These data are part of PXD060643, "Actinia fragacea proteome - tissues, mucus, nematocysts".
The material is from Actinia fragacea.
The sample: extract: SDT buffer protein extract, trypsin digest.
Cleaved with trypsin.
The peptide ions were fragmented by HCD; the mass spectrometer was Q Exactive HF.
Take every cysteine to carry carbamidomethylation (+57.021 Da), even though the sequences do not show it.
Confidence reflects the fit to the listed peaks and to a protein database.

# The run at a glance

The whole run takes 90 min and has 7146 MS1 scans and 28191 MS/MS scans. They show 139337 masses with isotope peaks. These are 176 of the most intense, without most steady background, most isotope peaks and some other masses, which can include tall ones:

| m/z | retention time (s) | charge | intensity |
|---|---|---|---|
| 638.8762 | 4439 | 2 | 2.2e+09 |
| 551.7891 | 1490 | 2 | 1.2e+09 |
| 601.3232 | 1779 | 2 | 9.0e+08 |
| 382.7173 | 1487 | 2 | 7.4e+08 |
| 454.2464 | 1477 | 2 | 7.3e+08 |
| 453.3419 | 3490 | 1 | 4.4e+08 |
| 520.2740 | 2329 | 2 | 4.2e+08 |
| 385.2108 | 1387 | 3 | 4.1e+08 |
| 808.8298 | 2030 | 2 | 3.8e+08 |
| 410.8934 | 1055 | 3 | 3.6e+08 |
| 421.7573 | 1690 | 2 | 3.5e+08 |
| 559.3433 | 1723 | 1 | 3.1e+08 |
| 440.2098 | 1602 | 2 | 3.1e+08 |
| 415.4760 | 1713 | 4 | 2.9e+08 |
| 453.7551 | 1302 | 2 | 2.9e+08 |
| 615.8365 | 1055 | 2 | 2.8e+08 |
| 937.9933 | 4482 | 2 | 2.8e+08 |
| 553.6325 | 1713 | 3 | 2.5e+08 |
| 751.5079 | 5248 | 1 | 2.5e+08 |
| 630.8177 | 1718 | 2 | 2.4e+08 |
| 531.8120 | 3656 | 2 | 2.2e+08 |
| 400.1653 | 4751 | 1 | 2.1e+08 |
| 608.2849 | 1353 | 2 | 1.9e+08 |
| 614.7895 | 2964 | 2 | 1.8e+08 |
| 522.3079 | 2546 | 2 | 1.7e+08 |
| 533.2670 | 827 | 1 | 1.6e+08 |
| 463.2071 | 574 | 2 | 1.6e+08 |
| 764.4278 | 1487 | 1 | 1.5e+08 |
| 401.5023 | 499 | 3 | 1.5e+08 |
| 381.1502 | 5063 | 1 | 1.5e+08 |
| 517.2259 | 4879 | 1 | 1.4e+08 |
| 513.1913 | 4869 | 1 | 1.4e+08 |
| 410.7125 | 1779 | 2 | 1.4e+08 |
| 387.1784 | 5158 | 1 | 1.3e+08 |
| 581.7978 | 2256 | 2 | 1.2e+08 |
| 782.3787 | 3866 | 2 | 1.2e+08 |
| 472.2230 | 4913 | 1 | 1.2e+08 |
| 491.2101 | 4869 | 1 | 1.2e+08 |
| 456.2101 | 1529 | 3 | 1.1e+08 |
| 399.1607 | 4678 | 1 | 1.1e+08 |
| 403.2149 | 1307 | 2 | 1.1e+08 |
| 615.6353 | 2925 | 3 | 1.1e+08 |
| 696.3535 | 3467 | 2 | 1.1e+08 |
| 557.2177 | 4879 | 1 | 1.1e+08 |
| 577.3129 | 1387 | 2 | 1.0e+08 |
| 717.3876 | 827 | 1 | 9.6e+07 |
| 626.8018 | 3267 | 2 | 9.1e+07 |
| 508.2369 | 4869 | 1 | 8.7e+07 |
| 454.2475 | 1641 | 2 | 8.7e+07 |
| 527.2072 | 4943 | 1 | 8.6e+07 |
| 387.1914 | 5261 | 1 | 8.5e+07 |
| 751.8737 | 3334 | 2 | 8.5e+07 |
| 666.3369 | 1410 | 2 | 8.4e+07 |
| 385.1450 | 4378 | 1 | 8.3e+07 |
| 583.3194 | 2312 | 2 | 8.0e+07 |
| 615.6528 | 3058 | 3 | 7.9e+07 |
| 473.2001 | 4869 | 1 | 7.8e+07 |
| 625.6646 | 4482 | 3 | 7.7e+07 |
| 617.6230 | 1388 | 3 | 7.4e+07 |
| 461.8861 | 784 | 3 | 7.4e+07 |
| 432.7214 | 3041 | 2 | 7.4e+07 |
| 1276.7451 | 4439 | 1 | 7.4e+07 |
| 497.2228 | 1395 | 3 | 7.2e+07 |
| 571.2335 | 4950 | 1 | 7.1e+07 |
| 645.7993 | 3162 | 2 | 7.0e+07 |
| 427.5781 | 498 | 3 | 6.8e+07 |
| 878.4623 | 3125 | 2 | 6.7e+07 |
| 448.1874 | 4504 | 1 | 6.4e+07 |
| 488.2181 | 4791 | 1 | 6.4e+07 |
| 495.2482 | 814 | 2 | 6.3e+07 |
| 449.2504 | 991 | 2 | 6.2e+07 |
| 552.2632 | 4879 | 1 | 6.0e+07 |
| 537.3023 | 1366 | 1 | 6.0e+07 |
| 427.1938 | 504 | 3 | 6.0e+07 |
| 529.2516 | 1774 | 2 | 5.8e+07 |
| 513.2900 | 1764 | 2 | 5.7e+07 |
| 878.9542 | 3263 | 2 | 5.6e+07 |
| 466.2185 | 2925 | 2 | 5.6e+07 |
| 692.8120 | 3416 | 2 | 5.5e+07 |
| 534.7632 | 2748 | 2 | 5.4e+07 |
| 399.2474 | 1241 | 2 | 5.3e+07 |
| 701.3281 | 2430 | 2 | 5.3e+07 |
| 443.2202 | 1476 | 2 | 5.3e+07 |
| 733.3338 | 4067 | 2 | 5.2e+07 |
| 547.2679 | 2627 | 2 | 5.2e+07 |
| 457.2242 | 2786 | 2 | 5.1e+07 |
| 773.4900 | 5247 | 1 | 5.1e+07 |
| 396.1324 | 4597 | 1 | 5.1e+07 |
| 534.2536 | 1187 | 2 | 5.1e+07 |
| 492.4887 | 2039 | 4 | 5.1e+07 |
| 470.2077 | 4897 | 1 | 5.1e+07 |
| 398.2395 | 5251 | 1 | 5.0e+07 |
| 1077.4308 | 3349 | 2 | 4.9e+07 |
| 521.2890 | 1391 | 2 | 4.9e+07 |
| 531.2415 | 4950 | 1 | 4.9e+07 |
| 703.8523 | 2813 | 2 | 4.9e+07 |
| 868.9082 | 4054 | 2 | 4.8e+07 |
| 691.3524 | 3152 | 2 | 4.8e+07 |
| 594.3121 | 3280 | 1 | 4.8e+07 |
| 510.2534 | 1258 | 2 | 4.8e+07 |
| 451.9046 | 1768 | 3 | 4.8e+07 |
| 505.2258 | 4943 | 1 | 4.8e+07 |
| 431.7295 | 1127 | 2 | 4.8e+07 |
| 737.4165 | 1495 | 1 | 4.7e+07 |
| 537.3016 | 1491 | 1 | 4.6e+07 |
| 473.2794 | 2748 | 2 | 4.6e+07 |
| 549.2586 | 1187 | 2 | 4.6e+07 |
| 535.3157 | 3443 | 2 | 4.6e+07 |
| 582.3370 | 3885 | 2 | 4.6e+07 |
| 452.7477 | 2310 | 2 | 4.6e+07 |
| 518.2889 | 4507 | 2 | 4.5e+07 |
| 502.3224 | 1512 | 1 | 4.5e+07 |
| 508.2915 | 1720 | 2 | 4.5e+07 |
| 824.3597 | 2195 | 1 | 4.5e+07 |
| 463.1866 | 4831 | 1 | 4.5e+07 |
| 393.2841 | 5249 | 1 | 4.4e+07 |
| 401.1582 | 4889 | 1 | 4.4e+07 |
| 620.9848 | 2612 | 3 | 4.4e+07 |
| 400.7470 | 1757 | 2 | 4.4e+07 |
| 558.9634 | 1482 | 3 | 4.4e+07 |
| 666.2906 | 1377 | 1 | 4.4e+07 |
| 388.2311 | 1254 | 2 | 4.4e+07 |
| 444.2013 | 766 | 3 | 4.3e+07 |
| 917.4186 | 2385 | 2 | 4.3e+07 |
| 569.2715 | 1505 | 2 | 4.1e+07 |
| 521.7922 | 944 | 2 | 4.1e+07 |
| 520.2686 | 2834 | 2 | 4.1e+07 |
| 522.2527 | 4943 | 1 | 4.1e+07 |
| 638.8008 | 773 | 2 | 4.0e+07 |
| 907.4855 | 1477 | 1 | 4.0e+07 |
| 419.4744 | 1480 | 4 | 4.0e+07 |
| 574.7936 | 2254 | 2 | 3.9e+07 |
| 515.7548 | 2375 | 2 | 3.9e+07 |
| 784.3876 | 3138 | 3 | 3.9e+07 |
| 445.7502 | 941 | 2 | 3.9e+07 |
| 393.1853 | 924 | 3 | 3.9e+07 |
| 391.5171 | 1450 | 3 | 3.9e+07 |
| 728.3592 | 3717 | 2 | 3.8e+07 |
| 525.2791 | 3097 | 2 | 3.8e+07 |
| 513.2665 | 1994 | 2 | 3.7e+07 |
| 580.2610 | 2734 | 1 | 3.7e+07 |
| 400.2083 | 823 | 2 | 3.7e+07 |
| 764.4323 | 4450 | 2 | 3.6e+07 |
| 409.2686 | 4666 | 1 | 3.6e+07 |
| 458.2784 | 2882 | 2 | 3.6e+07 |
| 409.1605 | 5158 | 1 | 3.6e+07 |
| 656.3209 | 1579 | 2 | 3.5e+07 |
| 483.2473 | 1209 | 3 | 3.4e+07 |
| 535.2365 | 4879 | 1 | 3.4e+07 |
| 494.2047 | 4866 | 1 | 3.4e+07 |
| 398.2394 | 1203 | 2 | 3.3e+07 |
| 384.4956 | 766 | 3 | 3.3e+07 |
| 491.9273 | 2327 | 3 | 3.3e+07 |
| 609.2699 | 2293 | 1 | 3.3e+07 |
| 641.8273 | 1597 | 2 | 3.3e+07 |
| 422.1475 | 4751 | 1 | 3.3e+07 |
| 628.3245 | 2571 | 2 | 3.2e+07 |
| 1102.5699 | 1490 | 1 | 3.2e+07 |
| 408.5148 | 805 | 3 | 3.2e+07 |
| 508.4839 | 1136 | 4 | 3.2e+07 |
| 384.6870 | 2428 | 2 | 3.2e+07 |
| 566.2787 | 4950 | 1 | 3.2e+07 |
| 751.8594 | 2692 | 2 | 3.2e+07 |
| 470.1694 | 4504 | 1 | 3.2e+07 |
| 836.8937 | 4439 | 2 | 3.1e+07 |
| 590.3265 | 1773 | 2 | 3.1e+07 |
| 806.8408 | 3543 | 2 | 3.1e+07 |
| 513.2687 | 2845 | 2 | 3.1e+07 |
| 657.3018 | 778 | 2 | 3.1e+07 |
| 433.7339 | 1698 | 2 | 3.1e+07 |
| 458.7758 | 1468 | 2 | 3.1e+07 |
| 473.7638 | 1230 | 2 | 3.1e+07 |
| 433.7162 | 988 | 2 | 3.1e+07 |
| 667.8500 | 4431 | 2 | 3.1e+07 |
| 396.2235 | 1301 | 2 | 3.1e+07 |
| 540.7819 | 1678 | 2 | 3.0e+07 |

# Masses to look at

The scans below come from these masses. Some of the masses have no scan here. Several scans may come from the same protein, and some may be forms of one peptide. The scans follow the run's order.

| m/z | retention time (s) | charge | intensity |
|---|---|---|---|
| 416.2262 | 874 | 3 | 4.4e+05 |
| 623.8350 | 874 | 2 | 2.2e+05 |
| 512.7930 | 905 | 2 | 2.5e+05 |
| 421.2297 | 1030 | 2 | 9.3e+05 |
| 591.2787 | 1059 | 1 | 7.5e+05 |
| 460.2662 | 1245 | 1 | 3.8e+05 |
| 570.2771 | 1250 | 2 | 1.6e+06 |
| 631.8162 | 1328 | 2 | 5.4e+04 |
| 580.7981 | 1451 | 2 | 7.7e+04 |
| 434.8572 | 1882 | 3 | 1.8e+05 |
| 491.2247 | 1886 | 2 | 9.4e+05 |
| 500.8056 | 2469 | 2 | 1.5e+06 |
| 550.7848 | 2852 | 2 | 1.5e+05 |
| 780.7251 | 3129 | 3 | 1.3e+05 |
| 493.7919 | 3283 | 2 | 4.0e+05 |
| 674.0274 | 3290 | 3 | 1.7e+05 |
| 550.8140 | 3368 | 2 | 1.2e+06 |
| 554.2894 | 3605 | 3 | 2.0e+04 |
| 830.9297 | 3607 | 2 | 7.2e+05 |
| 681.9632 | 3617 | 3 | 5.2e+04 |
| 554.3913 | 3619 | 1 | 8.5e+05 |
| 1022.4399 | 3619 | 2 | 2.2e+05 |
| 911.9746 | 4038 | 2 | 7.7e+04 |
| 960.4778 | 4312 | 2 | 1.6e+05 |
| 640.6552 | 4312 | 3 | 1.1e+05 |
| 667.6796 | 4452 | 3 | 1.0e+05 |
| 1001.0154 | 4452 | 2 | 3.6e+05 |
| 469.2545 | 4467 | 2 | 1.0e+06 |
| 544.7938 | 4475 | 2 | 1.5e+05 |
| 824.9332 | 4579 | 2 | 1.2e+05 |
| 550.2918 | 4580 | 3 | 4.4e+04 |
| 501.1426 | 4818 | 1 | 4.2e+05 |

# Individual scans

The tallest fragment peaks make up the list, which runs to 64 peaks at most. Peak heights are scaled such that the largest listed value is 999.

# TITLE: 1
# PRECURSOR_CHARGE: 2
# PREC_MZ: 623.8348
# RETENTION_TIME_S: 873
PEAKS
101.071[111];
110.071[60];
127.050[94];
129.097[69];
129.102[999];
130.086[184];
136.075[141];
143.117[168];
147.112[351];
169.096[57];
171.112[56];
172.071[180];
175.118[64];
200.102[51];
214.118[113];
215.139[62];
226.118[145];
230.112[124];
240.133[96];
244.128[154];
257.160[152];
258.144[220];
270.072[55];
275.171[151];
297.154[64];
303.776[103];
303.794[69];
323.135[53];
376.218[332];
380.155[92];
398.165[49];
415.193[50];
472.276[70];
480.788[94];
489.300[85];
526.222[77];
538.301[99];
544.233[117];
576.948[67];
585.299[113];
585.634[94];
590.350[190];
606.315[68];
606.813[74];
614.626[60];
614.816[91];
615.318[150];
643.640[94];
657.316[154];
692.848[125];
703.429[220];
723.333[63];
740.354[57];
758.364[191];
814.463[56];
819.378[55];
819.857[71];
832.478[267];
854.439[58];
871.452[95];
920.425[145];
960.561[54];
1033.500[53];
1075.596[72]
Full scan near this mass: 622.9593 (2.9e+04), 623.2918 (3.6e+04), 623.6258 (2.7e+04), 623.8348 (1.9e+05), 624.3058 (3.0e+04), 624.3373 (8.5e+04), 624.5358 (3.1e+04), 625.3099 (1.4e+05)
ID: GNDKELTITQK
Probability correct: 99%
Source protein: Aminopeptidase (LOC116307796, A0A6P8J852, Actinia tenebrosa)
Peak annotations:
immonium Q	101.071
y1-H2O	129.102
y1-NH3	130.086
y1	147.112
b2	172.071
int(LT)	215.139
int(TQ)	230.112
int(DK)	244.128
y2-H2O	257.160
y2-NH3	258.144
b3-NH3	270.072
y2	275.171
y3	376.218
b4-NH3	398.165
b4	415.193
y4-NH3	472.276
y8++	480.788
y4	489.300
b5-H2O	526.222
y9++	538.301
b5	544.233
y5	590.350
parent-NH3++	615.318
b6	657.316
y6	703.429
b7-H2O	740.354
b7	758.364
y7-H2O	814.463
y7	832.478
b8	871.452
y8	960.561
y9	1075.596

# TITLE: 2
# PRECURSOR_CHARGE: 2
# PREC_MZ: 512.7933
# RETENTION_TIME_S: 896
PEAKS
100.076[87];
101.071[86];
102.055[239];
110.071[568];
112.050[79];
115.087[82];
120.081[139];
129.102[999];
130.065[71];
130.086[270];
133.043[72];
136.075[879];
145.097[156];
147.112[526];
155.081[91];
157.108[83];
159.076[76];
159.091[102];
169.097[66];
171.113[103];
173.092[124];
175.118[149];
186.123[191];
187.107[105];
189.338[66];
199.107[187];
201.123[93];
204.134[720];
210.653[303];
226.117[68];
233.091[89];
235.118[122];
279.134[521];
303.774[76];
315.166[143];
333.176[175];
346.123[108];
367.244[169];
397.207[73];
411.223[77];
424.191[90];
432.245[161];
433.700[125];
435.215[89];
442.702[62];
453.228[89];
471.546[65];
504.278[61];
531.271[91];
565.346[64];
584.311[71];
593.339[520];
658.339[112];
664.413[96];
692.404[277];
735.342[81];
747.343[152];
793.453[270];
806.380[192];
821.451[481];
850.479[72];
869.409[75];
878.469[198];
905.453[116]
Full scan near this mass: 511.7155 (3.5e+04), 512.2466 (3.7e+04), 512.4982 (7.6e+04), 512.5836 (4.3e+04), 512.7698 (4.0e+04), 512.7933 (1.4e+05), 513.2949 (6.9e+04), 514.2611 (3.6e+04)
ID: RPLPEVEGK
Probability correct: 99%
Source protein: 40S ribosomal protein S6 (LOC116294612, A0A6P8HP05, Actinia tenebrosa)
Peak annotations:
immonium E	102.055
y1-H2O	129.102
y1-NH3	130.086
y1	147.112
y2-H2O	186.123
y2-NH3	187.107
y2	204.134
y3-H2O	315.166
y3	333.176
b3	367.244
y4	432.245
parent-NH3++	504.278
a5	565.346
b5	593.339
y6	658.339
a6	664.413
b6	692.404
a7	793.453
b7	821.451
a8	850.479
b8	878.469

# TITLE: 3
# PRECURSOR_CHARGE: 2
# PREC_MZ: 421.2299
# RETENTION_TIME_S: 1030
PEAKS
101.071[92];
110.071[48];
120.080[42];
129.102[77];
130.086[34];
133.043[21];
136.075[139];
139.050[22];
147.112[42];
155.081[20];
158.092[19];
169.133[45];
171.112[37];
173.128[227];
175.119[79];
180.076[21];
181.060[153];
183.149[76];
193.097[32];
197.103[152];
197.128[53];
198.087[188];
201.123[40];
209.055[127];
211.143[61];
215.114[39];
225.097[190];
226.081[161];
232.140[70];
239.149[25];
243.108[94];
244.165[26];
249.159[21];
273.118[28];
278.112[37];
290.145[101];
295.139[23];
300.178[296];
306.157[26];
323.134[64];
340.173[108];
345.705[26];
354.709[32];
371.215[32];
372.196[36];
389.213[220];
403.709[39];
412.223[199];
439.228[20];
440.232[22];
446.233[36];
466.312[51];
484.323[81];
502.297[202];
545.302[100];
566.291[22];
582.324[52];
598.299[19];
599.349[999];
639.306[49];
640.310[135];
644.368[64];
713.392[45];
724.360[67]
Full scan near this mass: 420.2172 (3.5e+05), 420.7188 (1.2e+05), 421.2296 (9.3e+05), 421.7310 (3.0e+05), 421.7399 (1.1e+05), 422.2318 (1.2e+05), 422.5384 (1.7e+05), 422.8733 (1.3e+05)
ID: QNPLVRD
Probability correct: 99%
Source protein: Clathrin light chain (LOC116291956, A0A6P8HQW3, Actinia tenebrosa)
Peak annotations:
a1	101.071
int(PL-CO)	183.149
int(PL)	211.143
a2	215.114
b2-H2O	225.097
b2-NH3	226.081
b2	243.108
y2-NH3	273.118
y2	290.145
y5++	300.178
b3-NH3	323.134
b6-H2O++	345.705
b6++	354.709
y3	389.213
parent-H2O++	412.223
int(PLVR)	466.312
y4	502.297
y5-NH3	582.324
y5	599.349
y6	713.392

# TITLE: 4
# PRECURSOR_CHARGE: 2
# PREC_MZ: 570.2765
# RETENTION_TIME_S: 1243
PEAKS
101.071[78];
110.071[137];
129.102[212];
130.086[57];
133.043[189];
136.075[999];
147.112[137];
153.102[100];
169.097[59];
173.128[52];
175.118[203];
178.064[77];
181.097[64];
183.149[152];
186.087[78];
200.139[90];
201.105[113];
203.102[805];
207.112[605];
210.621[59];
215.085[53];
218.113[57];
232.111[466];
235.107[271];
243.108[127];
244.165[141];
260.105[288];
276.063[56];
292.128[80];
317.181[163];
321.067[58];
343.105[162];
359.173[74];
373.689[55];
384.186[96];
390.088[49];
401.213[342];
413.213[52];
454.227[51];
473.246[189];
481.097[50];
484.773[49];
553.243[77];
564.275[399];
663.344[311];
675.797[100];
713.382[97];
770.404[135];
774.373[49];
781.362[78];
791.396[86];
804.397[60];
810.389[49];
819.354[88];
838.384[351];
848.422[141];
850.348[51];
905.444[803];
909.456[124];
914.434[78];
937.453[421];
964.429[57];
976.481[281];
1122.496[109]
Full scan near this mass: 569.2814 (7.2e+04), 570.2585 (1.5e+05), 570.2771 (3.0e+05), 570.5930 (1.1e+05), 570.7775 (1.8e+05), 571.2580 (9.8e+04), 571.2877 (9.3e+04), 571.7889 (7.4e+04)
ID: YAGGQVYPER
Probability correct: 99%
Source protein: thioredoxin-dependent peroxiredoxin (LOC116302337, A0A6P8IL11, Actinia tenebrosa)
Peak annotations:
immonium Q	101.071
immonium Y	136.075
y1	175.118
int(GQ)	186.087
a2	207.112
b2	235.107
int(GGQ)	243.108
b3	292.128
y3-NH3	384.186
y3	401.213
y4	564.275
y5	663.344
y6-NH3	774.373
y6	791.396
y7	848.422
y8	905.444
y9	976.481

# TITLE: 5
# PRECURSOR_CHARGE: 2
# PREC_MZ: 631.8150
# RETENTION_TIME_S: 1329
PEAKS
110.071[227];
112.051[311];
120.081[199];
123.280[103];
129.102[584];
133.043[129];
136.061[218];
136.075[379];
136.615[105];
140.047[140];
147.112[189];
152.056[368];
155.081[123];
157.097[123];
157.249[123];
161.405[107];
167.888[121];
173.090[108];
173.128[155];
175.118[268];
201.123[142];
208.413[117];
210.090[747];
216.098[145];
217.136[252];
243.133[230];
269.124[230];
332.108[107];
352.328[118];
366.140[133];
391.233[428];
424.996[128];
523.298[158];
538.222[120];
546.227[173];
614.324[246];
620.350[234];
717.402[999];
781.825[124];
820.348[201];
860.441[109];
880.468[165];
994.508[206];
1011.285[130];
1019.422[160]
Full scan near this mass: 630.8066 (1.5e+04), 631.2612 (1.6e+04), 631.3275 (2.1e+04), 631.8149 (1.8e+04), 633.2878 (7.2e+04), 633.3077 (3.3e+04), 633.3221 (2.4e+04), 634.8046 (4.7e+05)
ID: NPGNYPPPGPPR
Probability correct: 99%
Source protein: RNA helicase (LOC116291799, A0A6P8HGB7, Actinia tenebrosa)
Peak annotations:
immonium Y	136.075
y1	175.118
b3	269.124
b4-NH3	366.140
y5	523.298
b5	546.227
y6	620.350
y7	717.402
y8	880.468
y9	994.508

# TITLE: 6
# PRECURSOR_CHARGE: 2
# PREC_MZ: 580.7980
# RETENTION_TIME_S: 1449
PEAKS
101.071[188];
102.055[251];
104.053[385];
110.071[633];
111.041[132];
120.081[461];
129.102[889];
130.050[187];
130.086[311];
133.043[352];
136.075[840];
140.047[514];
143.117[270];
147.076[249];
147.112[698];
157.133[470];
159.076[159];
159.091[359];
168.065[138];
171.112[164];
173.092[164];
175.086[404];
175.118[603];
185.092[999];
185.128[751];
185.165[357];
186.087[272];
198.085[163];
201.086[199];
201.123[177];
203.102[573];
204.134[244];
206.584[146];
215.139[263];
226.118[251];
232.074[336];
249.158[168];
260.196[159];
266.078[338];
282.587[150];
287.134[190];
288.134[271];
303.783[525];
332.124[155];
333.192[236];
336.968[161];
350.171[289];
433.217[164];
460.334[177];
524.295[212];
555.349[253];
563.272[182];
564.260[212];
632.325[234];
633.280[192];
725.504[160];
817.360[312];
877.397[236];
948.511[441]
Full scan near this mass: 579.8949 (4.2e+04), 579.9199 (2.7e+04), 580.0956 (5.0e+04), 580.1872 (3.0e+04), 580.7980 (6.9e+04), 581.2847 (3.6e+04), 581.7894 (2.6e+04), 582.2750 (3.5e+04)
ID: unassigned

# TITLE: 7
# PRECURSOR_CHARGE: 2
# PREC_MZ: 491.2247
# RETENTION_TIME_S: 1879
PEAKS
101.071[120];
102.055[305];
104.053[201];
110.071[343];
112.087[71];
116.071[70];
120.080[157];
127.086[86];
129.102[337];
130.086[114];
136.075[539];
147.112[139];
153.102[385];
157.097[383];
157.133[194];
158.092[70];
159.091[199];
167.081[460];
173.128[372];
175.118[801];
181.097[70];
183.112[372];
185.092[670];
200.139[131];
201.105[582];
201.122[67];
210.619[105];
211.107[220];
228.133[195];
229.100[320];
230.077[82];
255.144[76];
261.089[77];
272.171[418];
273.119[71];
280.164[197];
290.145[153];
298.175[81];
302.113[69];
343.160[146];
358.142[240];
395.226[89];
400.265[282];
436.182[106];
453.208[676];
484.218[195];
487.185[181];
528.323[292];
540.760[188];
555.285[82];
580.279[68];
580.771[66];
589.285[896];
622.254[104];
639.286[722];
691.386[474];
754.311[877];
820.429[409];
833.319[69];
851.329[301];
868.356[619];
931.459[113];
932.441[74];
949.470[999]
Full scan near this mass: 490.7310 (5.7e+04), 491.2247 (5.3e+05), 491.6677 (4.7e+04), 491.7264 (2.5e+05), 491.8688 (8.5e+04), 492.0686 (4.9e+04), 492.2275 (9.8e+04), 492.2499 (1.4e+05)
ID: LNDWYDR
Probability correct: 99%
Source protein: Clathrin light chain (LOC116291956, A0A6P8HQW3, Actinia tenebrosa)
Peak annotations:
immonium R-NH3	112.087
immonium Y	136.075
y1-NH3	158.092
immonium W	159.091
y1	175.118
a2	200.139
b2-NH3	211.107
b2	228.133
y2-NH3	273.119
y2	290.145
b3	343.160
y3-NH3	436.182
y3	453.208
y4-NH3	622.254
y4	639.286
y5	754.311
y6-NH3	851.329
y6	868.356

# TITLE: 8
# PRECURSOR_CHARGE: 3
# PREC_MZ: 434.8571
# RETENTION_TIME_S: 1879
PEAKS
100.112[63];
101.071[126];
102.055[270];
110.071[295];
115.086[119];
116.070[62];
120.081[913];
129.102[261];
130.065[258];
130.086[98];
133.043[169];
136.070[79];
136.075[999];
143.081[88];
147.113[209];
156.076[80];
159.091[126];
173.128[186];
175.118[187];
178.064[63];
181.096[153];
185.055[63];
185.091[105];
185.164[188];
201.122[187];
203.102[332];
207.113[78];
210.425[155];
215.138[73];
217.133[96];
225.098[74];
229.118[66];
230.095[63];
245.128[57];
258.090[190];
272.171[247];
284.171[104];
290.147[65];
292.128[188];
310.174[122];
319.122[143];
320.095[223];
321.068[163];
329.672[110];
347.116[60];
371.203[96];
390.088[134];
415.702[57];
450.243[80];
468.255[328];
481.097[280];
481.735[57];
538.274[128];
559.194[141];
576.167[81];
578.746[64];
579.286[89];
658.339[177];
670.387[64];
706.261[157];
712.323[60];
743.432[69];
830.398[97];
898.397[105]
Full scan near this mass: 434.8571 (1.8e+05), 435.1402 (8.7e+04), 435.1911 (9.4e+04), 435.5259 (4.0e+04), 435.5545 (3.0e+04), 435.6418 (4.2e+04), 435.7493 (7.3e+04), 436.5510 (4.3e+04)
ID: FPCWDEPSHK
Probability correct: 99%
Source protein: Aminopeptidase (LOC116307796, A0A6P8J852, Actinia tenebrosa)
Peak annotations:
immonium E	102.055
immonium H	110.071
immonium F	120.081
y1-H2O	129.102
y1-NH3	130.086
immonium C(cam)	133.043
y1	147.113
immonium W	159.091
a2	217.133
b2	245.128
y2	284.171
y5-H2O++	290.147
y3	371.203
y4-H2O	450.243
y4	468.255
int(PCWD)	559.194
y5-H2O	579.286
b5	706.261
y6	712.323
y7	898.397

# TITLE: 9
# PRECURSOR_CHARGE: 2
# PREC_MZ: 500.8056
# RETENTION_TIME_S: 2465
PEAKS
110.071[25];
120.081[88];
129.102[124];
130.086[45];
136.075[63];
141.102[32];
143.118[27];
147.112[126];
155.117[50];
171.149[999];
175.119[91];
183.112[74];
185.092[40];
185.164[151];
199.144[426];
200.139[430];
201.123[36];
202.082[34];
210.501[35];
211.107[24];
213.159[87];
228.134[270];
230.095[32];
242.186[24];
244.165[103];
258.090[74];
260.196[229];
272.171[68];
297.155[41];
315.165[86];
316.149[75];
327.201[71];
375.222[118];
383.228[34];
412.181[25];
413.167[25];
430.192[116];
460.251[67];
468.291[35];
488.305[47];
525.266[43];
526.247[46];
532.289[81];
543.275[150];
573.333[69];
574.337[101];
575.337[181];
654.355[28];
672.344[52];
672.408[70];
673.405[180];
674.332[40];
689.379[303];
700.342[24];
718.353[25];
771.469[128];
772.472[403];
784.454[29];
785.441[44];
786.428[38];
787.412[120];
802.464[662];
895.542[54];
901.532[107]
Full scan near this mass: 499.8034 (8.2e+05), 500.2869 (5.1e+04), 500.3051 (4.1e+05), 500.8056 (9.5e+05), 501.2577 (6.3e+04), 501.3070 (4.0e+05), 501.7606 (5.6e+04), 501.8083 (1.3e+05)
ID: VVLNSLDIK
Probability correct: 99%
Source protein: Aminopeptidase (LOC116307796, A0A6P8J852, Actinia tenebrosa)
Peak annotations:
y1-H2O	129.102
y1-NH3	130.086
y1	147.112
a2	171.149
int(SL-H2O)	183.112
int(VL-CO)	185.164
b2	199.144
int(LN-CO)	200.139
int(SL)	201.123
int(NS)	202.082
int(VL)	213.159
int(LN)	228.134
y2-H2O	242.186
y2	260.196
int(LNS-H2O)	297.155
int(LNS)	315.165
int(SLD)	316.149
int(VLN)	327.201
y3	375.222
int(NSLD)	430.192
y4	488.305
y5	575.337
y6	689.379
y7-H2O	784.454
y7-NH3	785.441
y7	802.464
y8	901.532

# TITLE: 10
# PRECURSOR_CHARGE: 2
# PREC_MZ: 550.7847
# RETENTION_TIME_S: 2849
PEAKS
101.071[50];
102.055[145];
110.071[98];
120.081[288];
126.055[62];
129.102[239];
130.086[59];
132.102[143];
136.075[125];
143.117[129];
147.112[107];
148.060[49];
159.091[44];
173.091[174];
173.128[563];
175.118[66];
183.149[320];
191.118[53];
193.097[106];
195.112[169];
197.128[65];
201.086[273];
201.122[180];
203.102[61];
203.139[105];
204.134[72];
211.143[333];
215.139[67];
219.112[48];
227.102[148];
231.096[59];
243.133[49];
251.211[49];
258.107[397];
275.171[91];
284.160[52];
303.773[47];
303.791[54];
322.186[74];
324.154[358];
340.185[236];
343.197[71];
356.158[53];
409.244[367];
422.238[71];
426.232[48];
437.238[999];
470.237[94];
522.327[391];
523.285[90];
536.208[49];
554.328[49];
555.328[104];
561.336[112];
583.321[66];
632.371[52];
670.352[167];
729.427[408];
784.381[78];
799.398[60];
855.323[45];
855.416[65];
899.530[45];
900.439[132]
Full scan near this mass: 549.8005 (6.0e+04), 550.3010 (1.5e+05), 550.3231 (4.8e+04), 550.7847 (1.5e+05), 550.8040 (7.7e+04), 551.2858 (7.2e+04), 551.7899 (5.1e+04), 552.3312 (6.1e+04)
ID: SLTEFTFAGK
Probability correct: 99%
Source protein: Aminopeptidase (LOC116307796, A0A6P8J852, Actinia tenebrosa)
Peak annotations:
immonium E	102.055
immonium F	120.081
y1-H2O	129.102
y1-NH3	130.086
y1	147.112
a2	173.128
b2	201.122
y2	204.134
y3	275.171
b3-H2O	284.160
y4	422.238
y5	523.285
y6	670.352
y7	799.398
y8	900.439

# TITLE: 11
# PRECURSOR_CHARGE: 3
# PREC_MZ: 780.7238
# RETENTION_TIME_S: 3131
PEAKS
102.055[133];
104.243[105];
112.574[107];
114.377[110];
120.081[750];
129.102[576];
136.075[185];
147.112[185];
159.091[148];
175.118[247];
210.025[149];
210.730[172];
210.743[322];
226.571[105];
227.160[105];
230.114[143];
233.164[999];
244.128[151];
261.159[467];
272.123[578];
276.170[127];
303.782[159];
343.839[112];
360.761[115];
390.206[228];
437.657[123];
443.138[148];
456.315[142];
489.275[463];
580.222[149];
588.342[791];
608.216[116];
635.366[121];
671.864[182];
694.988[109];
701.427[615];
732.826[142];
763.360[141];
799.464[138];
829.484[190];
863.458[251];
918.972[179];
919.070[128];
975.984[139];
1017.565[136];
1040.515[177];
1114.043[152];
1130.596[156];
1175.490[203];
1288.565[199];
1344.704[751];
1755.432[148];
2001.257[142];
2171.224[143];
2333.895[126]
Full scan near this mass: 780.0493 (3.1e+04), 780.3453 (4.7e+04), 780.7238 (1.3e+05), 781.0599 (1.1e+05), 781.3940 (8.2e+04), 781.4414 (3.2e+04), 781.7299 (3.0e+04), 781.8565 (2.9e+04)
ID: no peptide assigned

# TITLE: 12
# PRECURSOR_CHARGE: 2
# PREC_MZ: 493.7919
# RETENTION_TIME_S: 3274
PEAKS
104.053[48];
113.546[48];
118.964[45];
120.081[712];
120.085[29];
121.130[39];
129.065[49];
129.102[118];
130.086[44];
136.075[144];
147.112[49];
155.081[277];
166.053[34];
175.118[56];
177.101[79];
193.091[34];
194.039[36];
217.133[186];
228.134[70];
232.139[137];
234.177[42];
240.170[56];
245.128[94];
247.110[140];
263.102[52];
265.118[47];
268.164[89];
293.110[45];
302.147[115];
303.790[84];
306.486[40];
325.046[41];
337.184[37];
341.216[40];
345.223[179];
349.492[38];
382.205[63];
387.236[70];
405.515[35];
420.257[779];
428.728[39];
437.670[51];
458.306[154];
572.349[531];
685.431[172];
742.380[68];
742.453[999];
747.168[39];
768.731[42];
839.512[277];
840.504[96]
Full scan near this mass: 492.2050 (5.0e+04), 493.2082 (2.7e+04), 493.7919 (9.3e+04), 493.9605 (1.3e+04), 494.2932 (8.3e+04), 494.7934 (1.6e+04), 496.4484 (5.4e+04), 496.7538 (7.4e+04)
ID: FPGINIIGR
Probability correct: 99%
Source protein: Uncharacterized protein LOC116286317 (LOC116286317, A0A6P8H7E4, Actinia tenebrosa)
Peak annotations:
immonium F	120.081
int(PG)	155.081
y1	175.118
a2	217.133
int(IN)	228.134
y2	232.139
b2	245.128
int(PGI)	268.164
b3	302.147
int(INI)	341.216
y3	345.223
int(PGIN)	382.205
y8++	420.257
y4	458.306
y5	572.349
y6	685.431
y7	742.453
y8	839.512

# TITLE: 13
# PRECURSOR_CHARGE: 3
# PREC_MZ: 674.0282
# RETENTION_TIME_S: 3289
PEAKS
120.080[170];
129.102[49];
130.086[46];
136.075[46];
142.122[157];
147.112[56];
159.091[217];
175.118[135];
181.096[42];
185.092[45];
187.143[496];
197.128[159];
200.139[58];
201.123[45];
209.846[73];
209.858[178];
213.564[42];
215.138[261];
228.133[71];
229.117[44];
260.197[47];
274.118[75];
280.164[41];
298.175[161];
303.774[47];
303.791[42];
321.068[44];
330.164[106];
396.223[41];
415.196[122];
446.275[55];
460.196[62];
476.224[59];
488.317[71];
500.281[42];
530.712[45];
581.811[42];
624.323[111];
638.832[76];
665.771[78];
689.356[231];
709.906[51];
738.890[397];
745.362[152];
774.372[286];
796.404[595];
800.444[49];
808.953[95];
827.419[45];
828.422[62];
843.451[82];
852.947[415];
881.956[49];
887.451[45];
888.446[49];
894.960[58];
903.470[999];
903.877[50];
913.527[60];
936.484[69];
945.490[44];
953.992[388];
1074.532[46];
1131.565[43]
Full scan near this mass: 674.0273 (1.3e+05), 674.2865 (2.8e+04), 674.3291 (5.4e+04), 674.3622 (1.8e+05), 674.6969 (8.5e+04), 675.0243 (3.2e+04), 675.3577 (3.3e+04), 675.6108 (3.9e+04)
ID: ITTLDVTNYRPEEISLR
Probability correct: 99%
Source protein: Heat shock protein homolog (LOC116303828, A0A6P8ISI5, Actinia tenebrosa)
Peak annotations:
immonium Y	136.075
y1	175.118
a2	187.143
b2-H2O	197.128
int(VT)	201.123
b2	215.138
int(LD)	229.117
b3-H2O	298.175
int(TLD)	330.164
y4	488.317
y8++	500.281
y9++	581.811
y10++	638.832
y11++	689.356
y12++	738.890
y13++	796.404
y7	843.451
y14++	852.947
y15-NH3++	894.960
y15++	903.470
y16++	953.992

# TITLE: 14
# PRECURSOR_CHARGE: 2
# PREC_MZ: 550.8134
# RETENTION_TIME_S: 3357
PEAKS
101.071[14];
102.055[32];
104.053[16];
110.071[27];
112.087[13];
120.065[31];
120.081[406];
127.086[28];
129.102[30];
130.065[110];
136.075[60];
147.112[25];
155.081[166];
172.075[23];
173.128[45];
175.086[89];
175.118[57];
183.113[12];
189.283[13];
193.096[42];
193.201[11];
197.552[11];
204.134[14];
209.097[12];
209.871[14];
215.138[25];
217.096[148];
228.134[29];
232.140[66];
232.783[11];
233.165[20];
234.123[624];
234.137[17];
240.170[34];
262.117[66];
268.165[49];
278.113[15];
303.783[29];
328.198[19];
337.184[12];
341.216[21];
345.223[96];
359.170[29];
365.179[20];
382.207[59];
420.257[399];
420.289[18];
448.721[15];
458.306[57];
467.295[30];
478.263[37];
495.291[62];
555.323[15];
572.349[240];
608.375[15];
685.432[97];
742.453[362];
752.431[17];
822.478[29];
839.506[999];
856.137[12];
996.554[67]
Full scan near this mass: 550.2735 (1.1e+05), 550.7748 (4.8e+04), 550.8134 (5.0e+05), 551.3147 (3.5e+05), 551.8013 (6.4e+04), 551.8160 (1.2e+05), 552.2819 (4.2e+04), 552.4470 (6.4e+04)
Relative to scan 12, this peptide measures about 114.04 Da heavier. Shared peaks include that scan's y2, y3, y4, y5, y6, y7, y8 and y8++. Shifted by that mass: that scan's b2 to 359.170 (b3 here).
ID: NFPGINIIGR
Probability correct: 99%
Source protein: Uncharacterized protein LOC116286317 (LOC116286317, A0A6P8H7E4, Actinia tenebrosa)
Peak annotations:
immonium R-NH3	112.087
immonium F	120.081
int(PG-CO)	127.086
int(PG)	155.081
y1	175.118
int(IN)	228.134
y2	232.140
a2	234.123
b2	262.117
int(PGI)	268.165
y3-NH3	328.198
int(INI)	341.216
y3	345.223
b3	359.170
int(PGIN)	382.207
y8++	420.257
y4	458.306
int(PGINI)	495.291
y5-NH3	555.323
y5	572.349
int(PGINII)	608.375
y6	685.432
y7	742.453
y8-NH3	822.478
y8	839.506

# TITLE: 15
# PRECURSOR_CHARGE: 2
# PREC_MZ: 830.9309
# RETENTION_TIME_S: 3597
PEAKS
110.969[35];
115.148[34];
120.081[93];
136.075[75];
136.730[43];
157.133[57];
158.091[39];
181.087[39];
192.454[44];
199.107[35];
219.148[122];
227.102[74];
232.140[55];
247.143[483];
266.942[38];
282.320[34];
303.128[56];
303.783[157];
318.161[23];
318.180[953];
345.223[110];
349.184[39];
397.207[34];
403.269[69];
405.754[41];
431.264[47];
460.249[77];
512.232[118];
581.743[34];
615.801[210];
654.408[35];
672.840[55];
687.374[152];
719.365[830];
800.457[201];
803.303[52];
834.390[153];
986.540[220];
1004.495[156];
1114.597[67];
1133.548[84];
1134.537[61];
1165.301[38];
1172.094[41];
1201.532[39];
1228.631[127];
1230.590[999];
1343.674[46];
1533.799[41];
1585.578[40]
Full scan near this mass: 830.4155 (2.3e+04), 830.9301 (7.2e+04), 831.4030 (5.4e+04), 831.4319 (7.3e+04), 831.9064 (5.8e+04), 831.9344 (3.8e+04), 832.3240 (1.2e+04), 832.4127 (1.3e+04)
ID: VFALPEGIDPSSVSSR
Probability correct: 99%
Source protein: Heat shock protein homolog (LOC116303828, A0A6P8ISI5, Actinia tenebrosa)
Peak annotations:
immonium F	120.081
y1-NH3	158.091
int(PE-CO)	199.107
a2	219.148
int(PE)	227.102
b2	247.143
b3	318.180
y3	349.184
int(LPEG)	397.207
a4	403.269
b4	431.264
int(PEGID)	512.232
y12++	615.801
y7	719.365
y8	834.390
y10	1004.495
y11	1133.548
y12	1230.590
y13	1343.674

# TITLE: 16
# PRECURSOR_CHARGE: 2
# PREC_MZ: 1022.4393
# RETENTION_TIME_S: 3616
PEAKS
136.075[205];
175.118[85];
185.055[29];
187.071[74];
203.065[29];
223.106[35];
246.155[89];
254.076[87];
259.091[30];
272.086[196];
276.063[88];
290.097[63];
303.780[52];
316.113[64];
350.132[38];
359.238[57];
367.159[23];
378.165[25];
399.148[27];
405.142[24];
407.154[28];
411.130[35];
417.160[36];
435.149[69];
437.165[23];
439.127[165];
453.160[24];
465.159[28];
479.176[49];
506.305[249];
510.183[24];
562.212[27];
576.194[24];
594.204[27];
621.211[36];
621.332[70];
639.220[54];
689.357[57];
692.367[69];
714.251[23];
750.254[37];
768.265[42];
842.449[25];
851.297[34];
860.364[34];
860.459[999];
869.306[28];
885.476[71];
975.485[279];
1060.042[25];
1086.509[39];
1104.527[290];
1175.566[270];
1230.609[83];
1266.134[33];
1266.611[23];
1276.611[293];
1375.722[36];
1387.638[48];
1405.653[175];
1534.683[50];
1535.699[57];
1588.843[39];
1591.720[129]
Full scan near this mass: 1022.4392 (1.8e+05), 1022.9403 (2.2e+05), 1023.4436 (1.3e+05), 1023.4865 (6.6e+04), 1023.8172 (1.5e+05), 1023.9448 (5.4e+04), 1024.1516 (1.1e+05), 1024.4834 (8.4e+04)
ID: DSSYGEETAEDPAADFLAR
Probability correct: 99%
Source protein: Clathrin light chain (LOC116291956, A0A6P8HQW3, Actinia tenebrosa)
Peak annotations:
immonium Y	136.075
y1	175.118
b2-H2O	185.055
int(GE)	187.071
b2	203.065
y2	246.155
int(EE)	259.091
b3-H2O	272.086
b3	290.097
int(GEE)	316.113
int(YGE)	350.132
y3	359.238
int(GEET)	417.160
b4-H2O	435.149
int(SYGE)	437.165
b4	453.160
int(YGEE)	479.176
y4	506.305
b5	510.183
b6-H2O	621.211
y5	621.332
b6	639.220
y6	692.367
b7-H2O	750.254
b7	768.265
y8-H2O	842.449
b8-H2O	851.297
y8	860.459
b8	869.306
y9	975.485
y10-H2O	1086.509
y10	1104.527
y11	1175.566
y12	1276.611
y13-H2O	1387.638
y13	1405.653
y14	1534.683
y15	1591.720

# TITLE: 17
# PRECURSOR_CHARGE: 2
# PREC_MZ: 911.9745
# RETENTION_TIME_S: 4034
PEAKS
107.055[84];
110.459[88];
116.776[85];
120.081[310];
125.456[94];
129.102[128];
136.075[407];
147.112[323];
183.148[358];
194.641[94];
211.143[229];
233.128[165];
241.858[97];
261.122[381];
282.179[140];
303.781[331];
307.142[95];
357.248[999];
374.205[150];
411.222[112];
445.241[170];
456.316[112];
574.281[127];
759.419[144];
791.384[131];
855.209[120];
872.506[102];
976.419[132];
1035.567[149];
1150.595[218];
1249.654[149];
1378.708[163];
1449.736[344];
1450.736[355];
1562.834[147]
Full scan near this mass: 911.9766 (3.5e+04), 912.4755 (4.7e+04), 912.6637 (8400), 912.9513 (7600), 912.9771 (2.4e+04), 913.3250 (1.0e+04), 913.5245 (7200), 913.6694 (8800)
ID: YPIAEVDYLSSEVPIK
Probability correct: 99%
Source protein: Uncharacterized protein LOC116288218 (LOC116288218, A0A6P8H609, Actinia tenebrosa)
Peak annotations:
y1-H2O	129.102
immonium Y	136.075
y1	147.112
int(PI-CO)	183.148
int(PI)	211.143
a2	233.128
b2	261.122
int(PIA)	282.179
y3	357.248
b3	374.205
int(PIAE)	411.222
b4	445.241
y4	456.316
b5	574.281
y7	759.419
y8	872.506
y9	1035.567
y10	1150.595
y11	1249.654
y12	1378.708
y13	1449.736
y13 M+1	1450.736
y14	1562.834

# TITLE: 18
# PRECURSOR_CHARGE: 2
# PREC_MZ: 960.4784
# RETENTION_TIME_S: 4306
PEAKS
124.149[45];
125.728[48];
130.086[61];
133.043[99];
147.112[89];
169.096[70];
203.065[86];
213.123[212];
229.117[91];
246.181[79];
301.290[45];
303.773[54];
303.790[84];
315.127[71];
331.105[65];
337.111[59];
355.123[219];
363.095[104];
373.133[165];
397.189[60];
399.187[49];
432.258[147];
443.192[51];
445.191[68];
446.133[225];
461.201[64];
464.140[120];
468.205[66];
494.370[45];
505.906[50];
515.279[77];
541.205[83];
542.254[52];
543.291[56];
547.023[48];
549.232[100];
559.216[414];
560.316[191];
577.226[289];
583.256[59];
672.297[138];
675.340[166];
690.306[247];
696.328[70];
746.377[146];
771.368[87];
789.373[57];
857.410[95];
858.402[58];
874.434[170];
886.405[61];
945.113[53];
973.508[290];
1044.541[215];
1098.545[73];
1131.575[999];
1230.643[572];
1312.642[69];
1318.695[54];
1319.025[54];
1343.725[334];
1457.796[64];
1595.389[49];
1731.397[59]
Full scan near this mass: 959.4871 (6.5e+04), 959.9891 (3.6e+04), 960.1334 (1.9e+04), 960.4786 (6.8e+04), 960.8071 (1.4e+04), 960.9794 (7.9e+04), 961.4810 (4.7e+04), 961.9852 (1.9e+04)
ID: DSCTLLVSAVQADQWVK
Probability correct: 99%
Source protein: Aminopeptidase (LOC116307796, A0A6P8J852, Actinia tenebrosa)
Peak annotations:
y1-NH3	130.086
immonium C(cam)	133.043
y1	147.112
b2	203.065
y2	246.181
int(QAD)	315.127
b3	363.095
y3	432.258
b4-H2O	446.133
b4	464.140
y4-NH3	543.291
a5	549.232
b5-H2O	559.216
y4	560.316
b5	577.226
b6-H2O	672.297
y5	675.340
b6	690.306
y6	746.377
b7-H2O	771.368
b7	789.373
y7-NH3	857.410
b8-H2O	858.402
y7	874.434
y8	973.508
y9	1044.541
y10	1131.575
y11	1230.643
y12	1343.725

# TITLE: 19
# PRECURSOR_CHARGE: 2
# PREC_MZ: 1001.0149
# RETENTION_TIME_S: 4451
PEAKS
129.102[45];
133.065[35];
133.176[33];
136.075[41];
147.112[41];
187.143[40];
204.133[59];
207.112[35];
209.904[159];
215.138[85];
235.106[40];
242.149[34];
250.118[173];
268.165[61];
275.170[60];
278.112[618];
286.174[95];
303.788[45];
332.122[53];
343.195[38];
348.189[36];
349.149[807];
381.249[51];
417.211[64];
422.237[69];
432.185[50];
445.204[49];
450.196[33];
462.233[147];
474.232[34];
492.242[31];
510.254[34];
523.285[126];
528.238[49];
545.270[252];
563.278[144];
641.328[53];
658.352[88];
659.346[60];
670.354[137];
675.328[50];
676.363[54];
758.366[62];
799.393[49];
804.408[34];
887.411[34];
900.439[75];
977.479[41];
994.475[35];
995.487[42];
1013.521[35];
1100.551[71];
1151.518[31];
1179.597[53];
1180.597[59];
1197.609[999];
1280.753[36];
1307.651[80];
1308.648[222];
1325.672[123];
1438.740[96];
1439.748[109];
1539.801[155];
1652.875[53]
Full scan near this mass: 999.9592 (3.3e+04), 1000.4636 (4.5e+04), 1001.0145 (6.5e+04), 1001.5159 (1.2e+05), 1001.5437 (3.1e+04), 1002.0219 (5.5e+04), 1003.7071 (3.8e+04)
Relative to scan 10, the neutral mass is about 900.46 Da heavier. The peaks in common include that scan's y1, y2, y3, y4, y5, y6, y7 and y8.
ID: NYALTLQPSLTEFTFAGK
Probability correct: 99%
Source protein: Aminopeptidase (LOC116307796, A0A6P8J852, Actinia tenebrosa)
Peak annotations:
y1-H2O	129.102
immonium Y	136.075
y1	147.112
int(LT-CO)	187.143
y2	204.133
int(YA-CO)	207.112
int(LT)	215.138
int(YA)	235.106
int(LQ)	242.149
a2	250.118
int(ALT-H2O)	268.165
y3	275.170
b2	278.112
int(ALT)	286.174
b3-NH3	332.122
int(TLQ)	343.195
int(YAL)	348.189
b3	349.149
y4	422.237
b4-NH3	445.204
b4	462.233
y5	523.285
b5-H2O	545.270
b5	563.278
b6-H2O	658.352
y6	670.354
int(PSLTEF)	675.328
b6	676.363
y7	799.393
y8	900.439
y9	1013.521
y10	1100.551
y11-H2O	1179.597
y11-H2O M+1	1180.597
y11	1197.609
y12-H2O	1307.651
y12-NH3	1308.648
y12	1325.672
y13	1438.740
y13 M+1	1439.748
y14	1539.801
y15	1652.875

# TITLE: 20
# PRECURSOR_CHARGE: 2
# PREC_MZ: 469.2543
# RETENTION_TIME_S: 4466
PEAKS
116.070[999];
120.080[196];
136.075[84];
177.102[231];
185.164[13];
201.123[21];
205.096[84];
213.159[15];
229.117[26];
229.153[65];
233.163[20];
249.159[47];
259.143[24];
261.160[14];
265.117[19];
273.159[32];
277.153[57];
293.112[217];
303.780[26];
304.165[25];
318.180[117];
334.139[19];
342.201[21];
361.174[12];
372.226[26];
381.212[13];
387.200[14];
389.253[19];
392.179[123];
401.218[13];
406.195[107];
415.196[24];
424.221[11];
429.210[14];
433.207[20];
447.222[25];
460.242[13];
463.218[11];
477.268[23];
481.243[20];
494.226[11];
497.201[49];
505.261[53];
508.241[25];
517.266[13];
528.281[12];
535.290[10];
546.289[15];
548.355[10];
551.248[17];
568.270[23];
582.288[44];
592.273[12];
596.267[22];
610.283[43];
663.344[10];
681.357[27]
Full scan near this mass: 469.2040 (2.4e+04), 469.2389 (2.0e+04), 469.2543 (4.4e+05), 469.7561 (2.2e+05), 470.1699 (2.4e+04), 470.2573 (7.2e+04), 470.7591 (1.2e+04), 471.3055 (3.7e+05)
ID: unidentified

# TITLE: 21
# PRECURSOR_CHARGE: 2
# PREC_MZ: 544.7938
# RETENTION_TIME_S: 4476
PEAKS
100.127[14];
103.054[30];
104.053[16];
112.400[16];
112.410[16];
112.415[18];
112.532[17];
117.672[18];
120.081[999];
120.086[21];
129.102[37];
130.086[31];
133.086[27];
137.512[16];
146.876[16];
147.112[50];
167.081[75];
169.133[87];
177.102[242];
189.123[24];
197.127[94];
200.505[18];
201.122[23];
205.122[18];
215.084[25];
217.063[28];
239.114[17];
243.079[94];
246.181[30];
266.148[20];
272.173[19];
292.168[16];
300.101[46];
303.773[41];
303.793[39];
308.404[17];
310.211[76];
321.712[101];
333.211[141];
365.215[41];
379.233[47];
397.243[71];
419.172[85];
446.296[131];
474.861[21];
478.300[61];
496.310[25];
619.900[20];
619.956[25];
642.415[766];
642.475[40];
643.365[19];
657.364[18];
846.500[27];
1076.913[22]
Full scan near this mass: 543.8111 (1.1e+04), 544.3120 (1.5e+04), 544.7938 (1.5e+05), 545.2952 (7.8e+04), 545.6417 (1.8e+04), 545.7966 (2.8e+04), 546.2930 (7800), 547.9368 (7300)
ID: (-17.03)-QMGFPVLSVK
Probability correct: 99%
Source protein: Aminopeptidase (LOC116307796, A0A6P8J852, Actinia tenebrosa)
Peak annotations:
immonium M	104.053
immonium F	120.081
y1-H2O	129.102
y1-NH3	130.086
y1	147.112
int(PV-CO)	169.133
int(PV)	197.127
int(LS)	201.122
a2	215.084
b2	243.079
y2	246.181
b3	300.101
int(PVL)	310.211
y6++	321.712
y3	333.211
int(PVLS)	397.243
y4	446.296
int(PVLSV)	496.310
y6	642.415
y8	846.500

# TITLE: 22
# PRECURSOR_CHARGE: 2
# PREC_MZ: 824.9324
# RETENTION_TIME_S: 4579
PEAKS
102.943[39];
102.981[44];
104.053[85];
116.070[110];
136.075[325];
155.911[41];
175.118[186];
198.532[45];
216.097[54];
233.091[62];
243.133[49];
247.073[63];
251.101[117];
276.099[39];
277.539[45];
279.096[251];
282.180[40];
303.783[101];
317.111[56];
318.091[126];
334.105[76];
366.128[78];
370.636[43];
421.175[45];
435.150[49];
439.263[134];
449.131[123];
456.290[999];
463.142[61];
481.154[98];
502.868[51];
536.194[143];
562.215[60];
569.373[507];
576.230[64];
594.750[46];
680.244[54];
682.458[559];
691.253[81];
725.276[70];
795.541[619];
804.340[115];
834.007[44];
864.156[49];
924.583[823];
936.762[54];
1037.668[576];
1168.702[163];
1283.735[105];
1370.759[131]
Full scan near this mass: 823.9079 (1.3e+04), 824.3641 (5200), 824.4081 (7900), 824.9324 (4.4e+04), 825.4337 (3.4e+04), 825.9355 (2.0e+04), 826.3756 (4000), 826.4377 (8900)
ID: YDSDMLELLLPAIR
Probability correct: 99%
Source protein: Aminopeptidase (LOC116307796, A0A6P8J852, Actinia tenebrosa)
Peak annotations:
immonium M	104.053
immonium Y	136.075
y1	175.118
int(LE)	243.133
int(DM)	247.073
a2	251.101
b2	279.096
int(LPA)	282.180
int(DSD)	318.091
int(SDM)	334.105
b3	366.128
y4-NH3	439.263
int(DSDM)	449.131
y4	456.290
b4-H2O	463.142
b4	481.154
y5	569.373
y6	682.458
b6	725.276
y7	795.541
y8	924.583
y9	1037.668
y10	1168.702
y11	1283.735
y12	1370.759

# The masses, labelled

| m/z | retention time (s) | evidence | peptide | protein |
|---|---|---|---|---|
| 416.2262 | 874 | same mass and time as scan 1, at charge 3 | GNDKELTITQK | Aminopeptidase (A0A6P8J852) |
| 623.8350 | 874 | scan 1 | GNDKELTITQK | Aminopeptidase (A0A6P8J852) |
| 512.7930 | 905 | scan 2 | RPLPEVEGK | 40S ribosomal protein S6 (A0A6P8HP05) |
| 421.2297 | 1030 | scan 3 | QNPLVRD | Clathrin light chain (A0A6P8HQW3) |
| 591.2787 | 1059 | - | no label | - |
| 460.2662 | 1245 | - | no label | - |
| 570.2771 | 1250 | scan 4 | YAGGQVYPER | thioredoxin-dependent peroxiredoxin (A0A6P8IL11) |
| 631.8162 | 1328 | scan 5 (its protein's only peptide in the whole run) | NPGNYPPPGPPR | RNA helicase (A0A6P8HGB7) (rests on one peptide) |
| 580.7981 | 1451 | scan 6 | no label | - |
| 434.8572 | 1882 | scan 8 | FPCWDEPSHK | Aminopeptidase (A0A6P8J852) |
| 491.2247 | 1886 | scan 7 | LNDWYDR | Clathrin light chain (A0A6P8HQW3) |
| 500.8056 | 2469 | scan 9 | VVLNSLDIK | Aminopeptidase (A0A6P8J852) |
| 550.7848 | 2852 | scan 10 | SLTEFTFAGK | Aminopeptidase (A0A6P8J852) |
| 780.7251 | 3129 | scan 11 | no label | - |
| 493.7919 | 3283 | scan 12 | FPGINIIGR | Uncharacterized protein LOC116286317 (A0A6P8H7E4) |
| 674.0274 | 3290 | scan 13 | ITTLDVTNYRPEEISLR | Heat shock protein homolog (A0A6P8ISI5) |
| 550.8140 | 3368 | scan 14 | NFPGINIIGR | Uncharacterized protein LOC116286317 (A0A6P8H7E4) |
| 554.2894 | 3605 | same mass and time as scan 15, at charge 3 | VFALPEGIDPSSVSSR | Heat shock protein homolog (A0A6P8ISI5) |
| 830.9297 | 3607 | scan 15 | VFALPEGIDPSSVSSR | Heat shock protein homolog (A0A6P8ISI5) |
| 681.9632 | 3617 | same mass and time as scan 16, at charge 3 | DSSYGEETAEDPAADFLAR | Clathrin light chain (A0A6P8HQW3) |
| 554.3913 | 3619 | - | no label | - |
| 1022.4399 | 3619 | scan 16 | DSSYGEETAEDPAADFLAR | Clathrin light chain (A0A6P8HQW3) |
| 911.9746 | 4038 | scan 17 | YPIAEVDYLSSEVPIK | Uncharacterized protein LOC116288218 (A0A6P8H609) |
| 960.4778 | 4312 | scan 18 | DSCTLLVSAVQADQWVK | Aminopeptidase (A0A6P8J852) |
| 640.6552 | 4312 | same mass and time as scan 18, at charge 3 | DSCTLLVSAVQADQWVK | Aminopeptidase (A0A6P8J852) |
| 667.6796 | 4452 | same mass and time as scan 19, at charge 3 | NYALTLQPSLTEFTFAGK | Aminopeptidase (A0A6P8J852) |
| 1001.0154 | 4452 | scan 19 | NYALTLQPSLTEFTFAGK | Aminopeptidase (A0A6P8J852) |
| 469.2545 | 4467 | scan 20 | no label | - |
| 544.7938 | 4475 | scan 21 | (-17.03)-QMGFPVLSVK | Aminopeptidase (A0A6P8J852) |
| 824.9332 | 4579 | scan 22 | YDSDMLELLLPAIR | Aminopeptidase (A0A6P8J852) |
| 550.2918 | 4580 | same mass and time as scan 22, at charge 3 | YDSDMLELLLPAIR | Aminopeptidase (A0A6P8J852) |
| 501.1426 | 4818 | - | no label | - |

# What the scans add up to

- Scans 1, 8, 9, 10, 18, 19, 21 and 22: 8 peptides of Aminopeptidase (LOC116307796, A0A6P8J852, Actinia tenebrosa). These scans cover residues 62-79, 93-101, 186-195, 498-507, 512-522, 561-577 and 590-603 of its 910 residues.
- Scans 3, 7 and 16: 3 peptides of Clathrin light chain (LOC116291956, A0A6P8HQW3, Actinia tenebrosa). These scans cover residues 8-26, 124-130 and 195-201 of its 201 residues.
- Scans 12 and 14: 2 peptides of Uncharacterized protein LOC116286317 (LOC116286317, A0A6P8H7E4, Actinia tenebrosa). These scans cover residues 76-85 of its 521 residues.
- Scans 13 and 15: 2 peptides of Heat shock protein homolog (LOC116303828, A0A6P8ISI5, Actinia tenebrosa). These scans cover residues 8-24 and 52-67 of its 196 residues.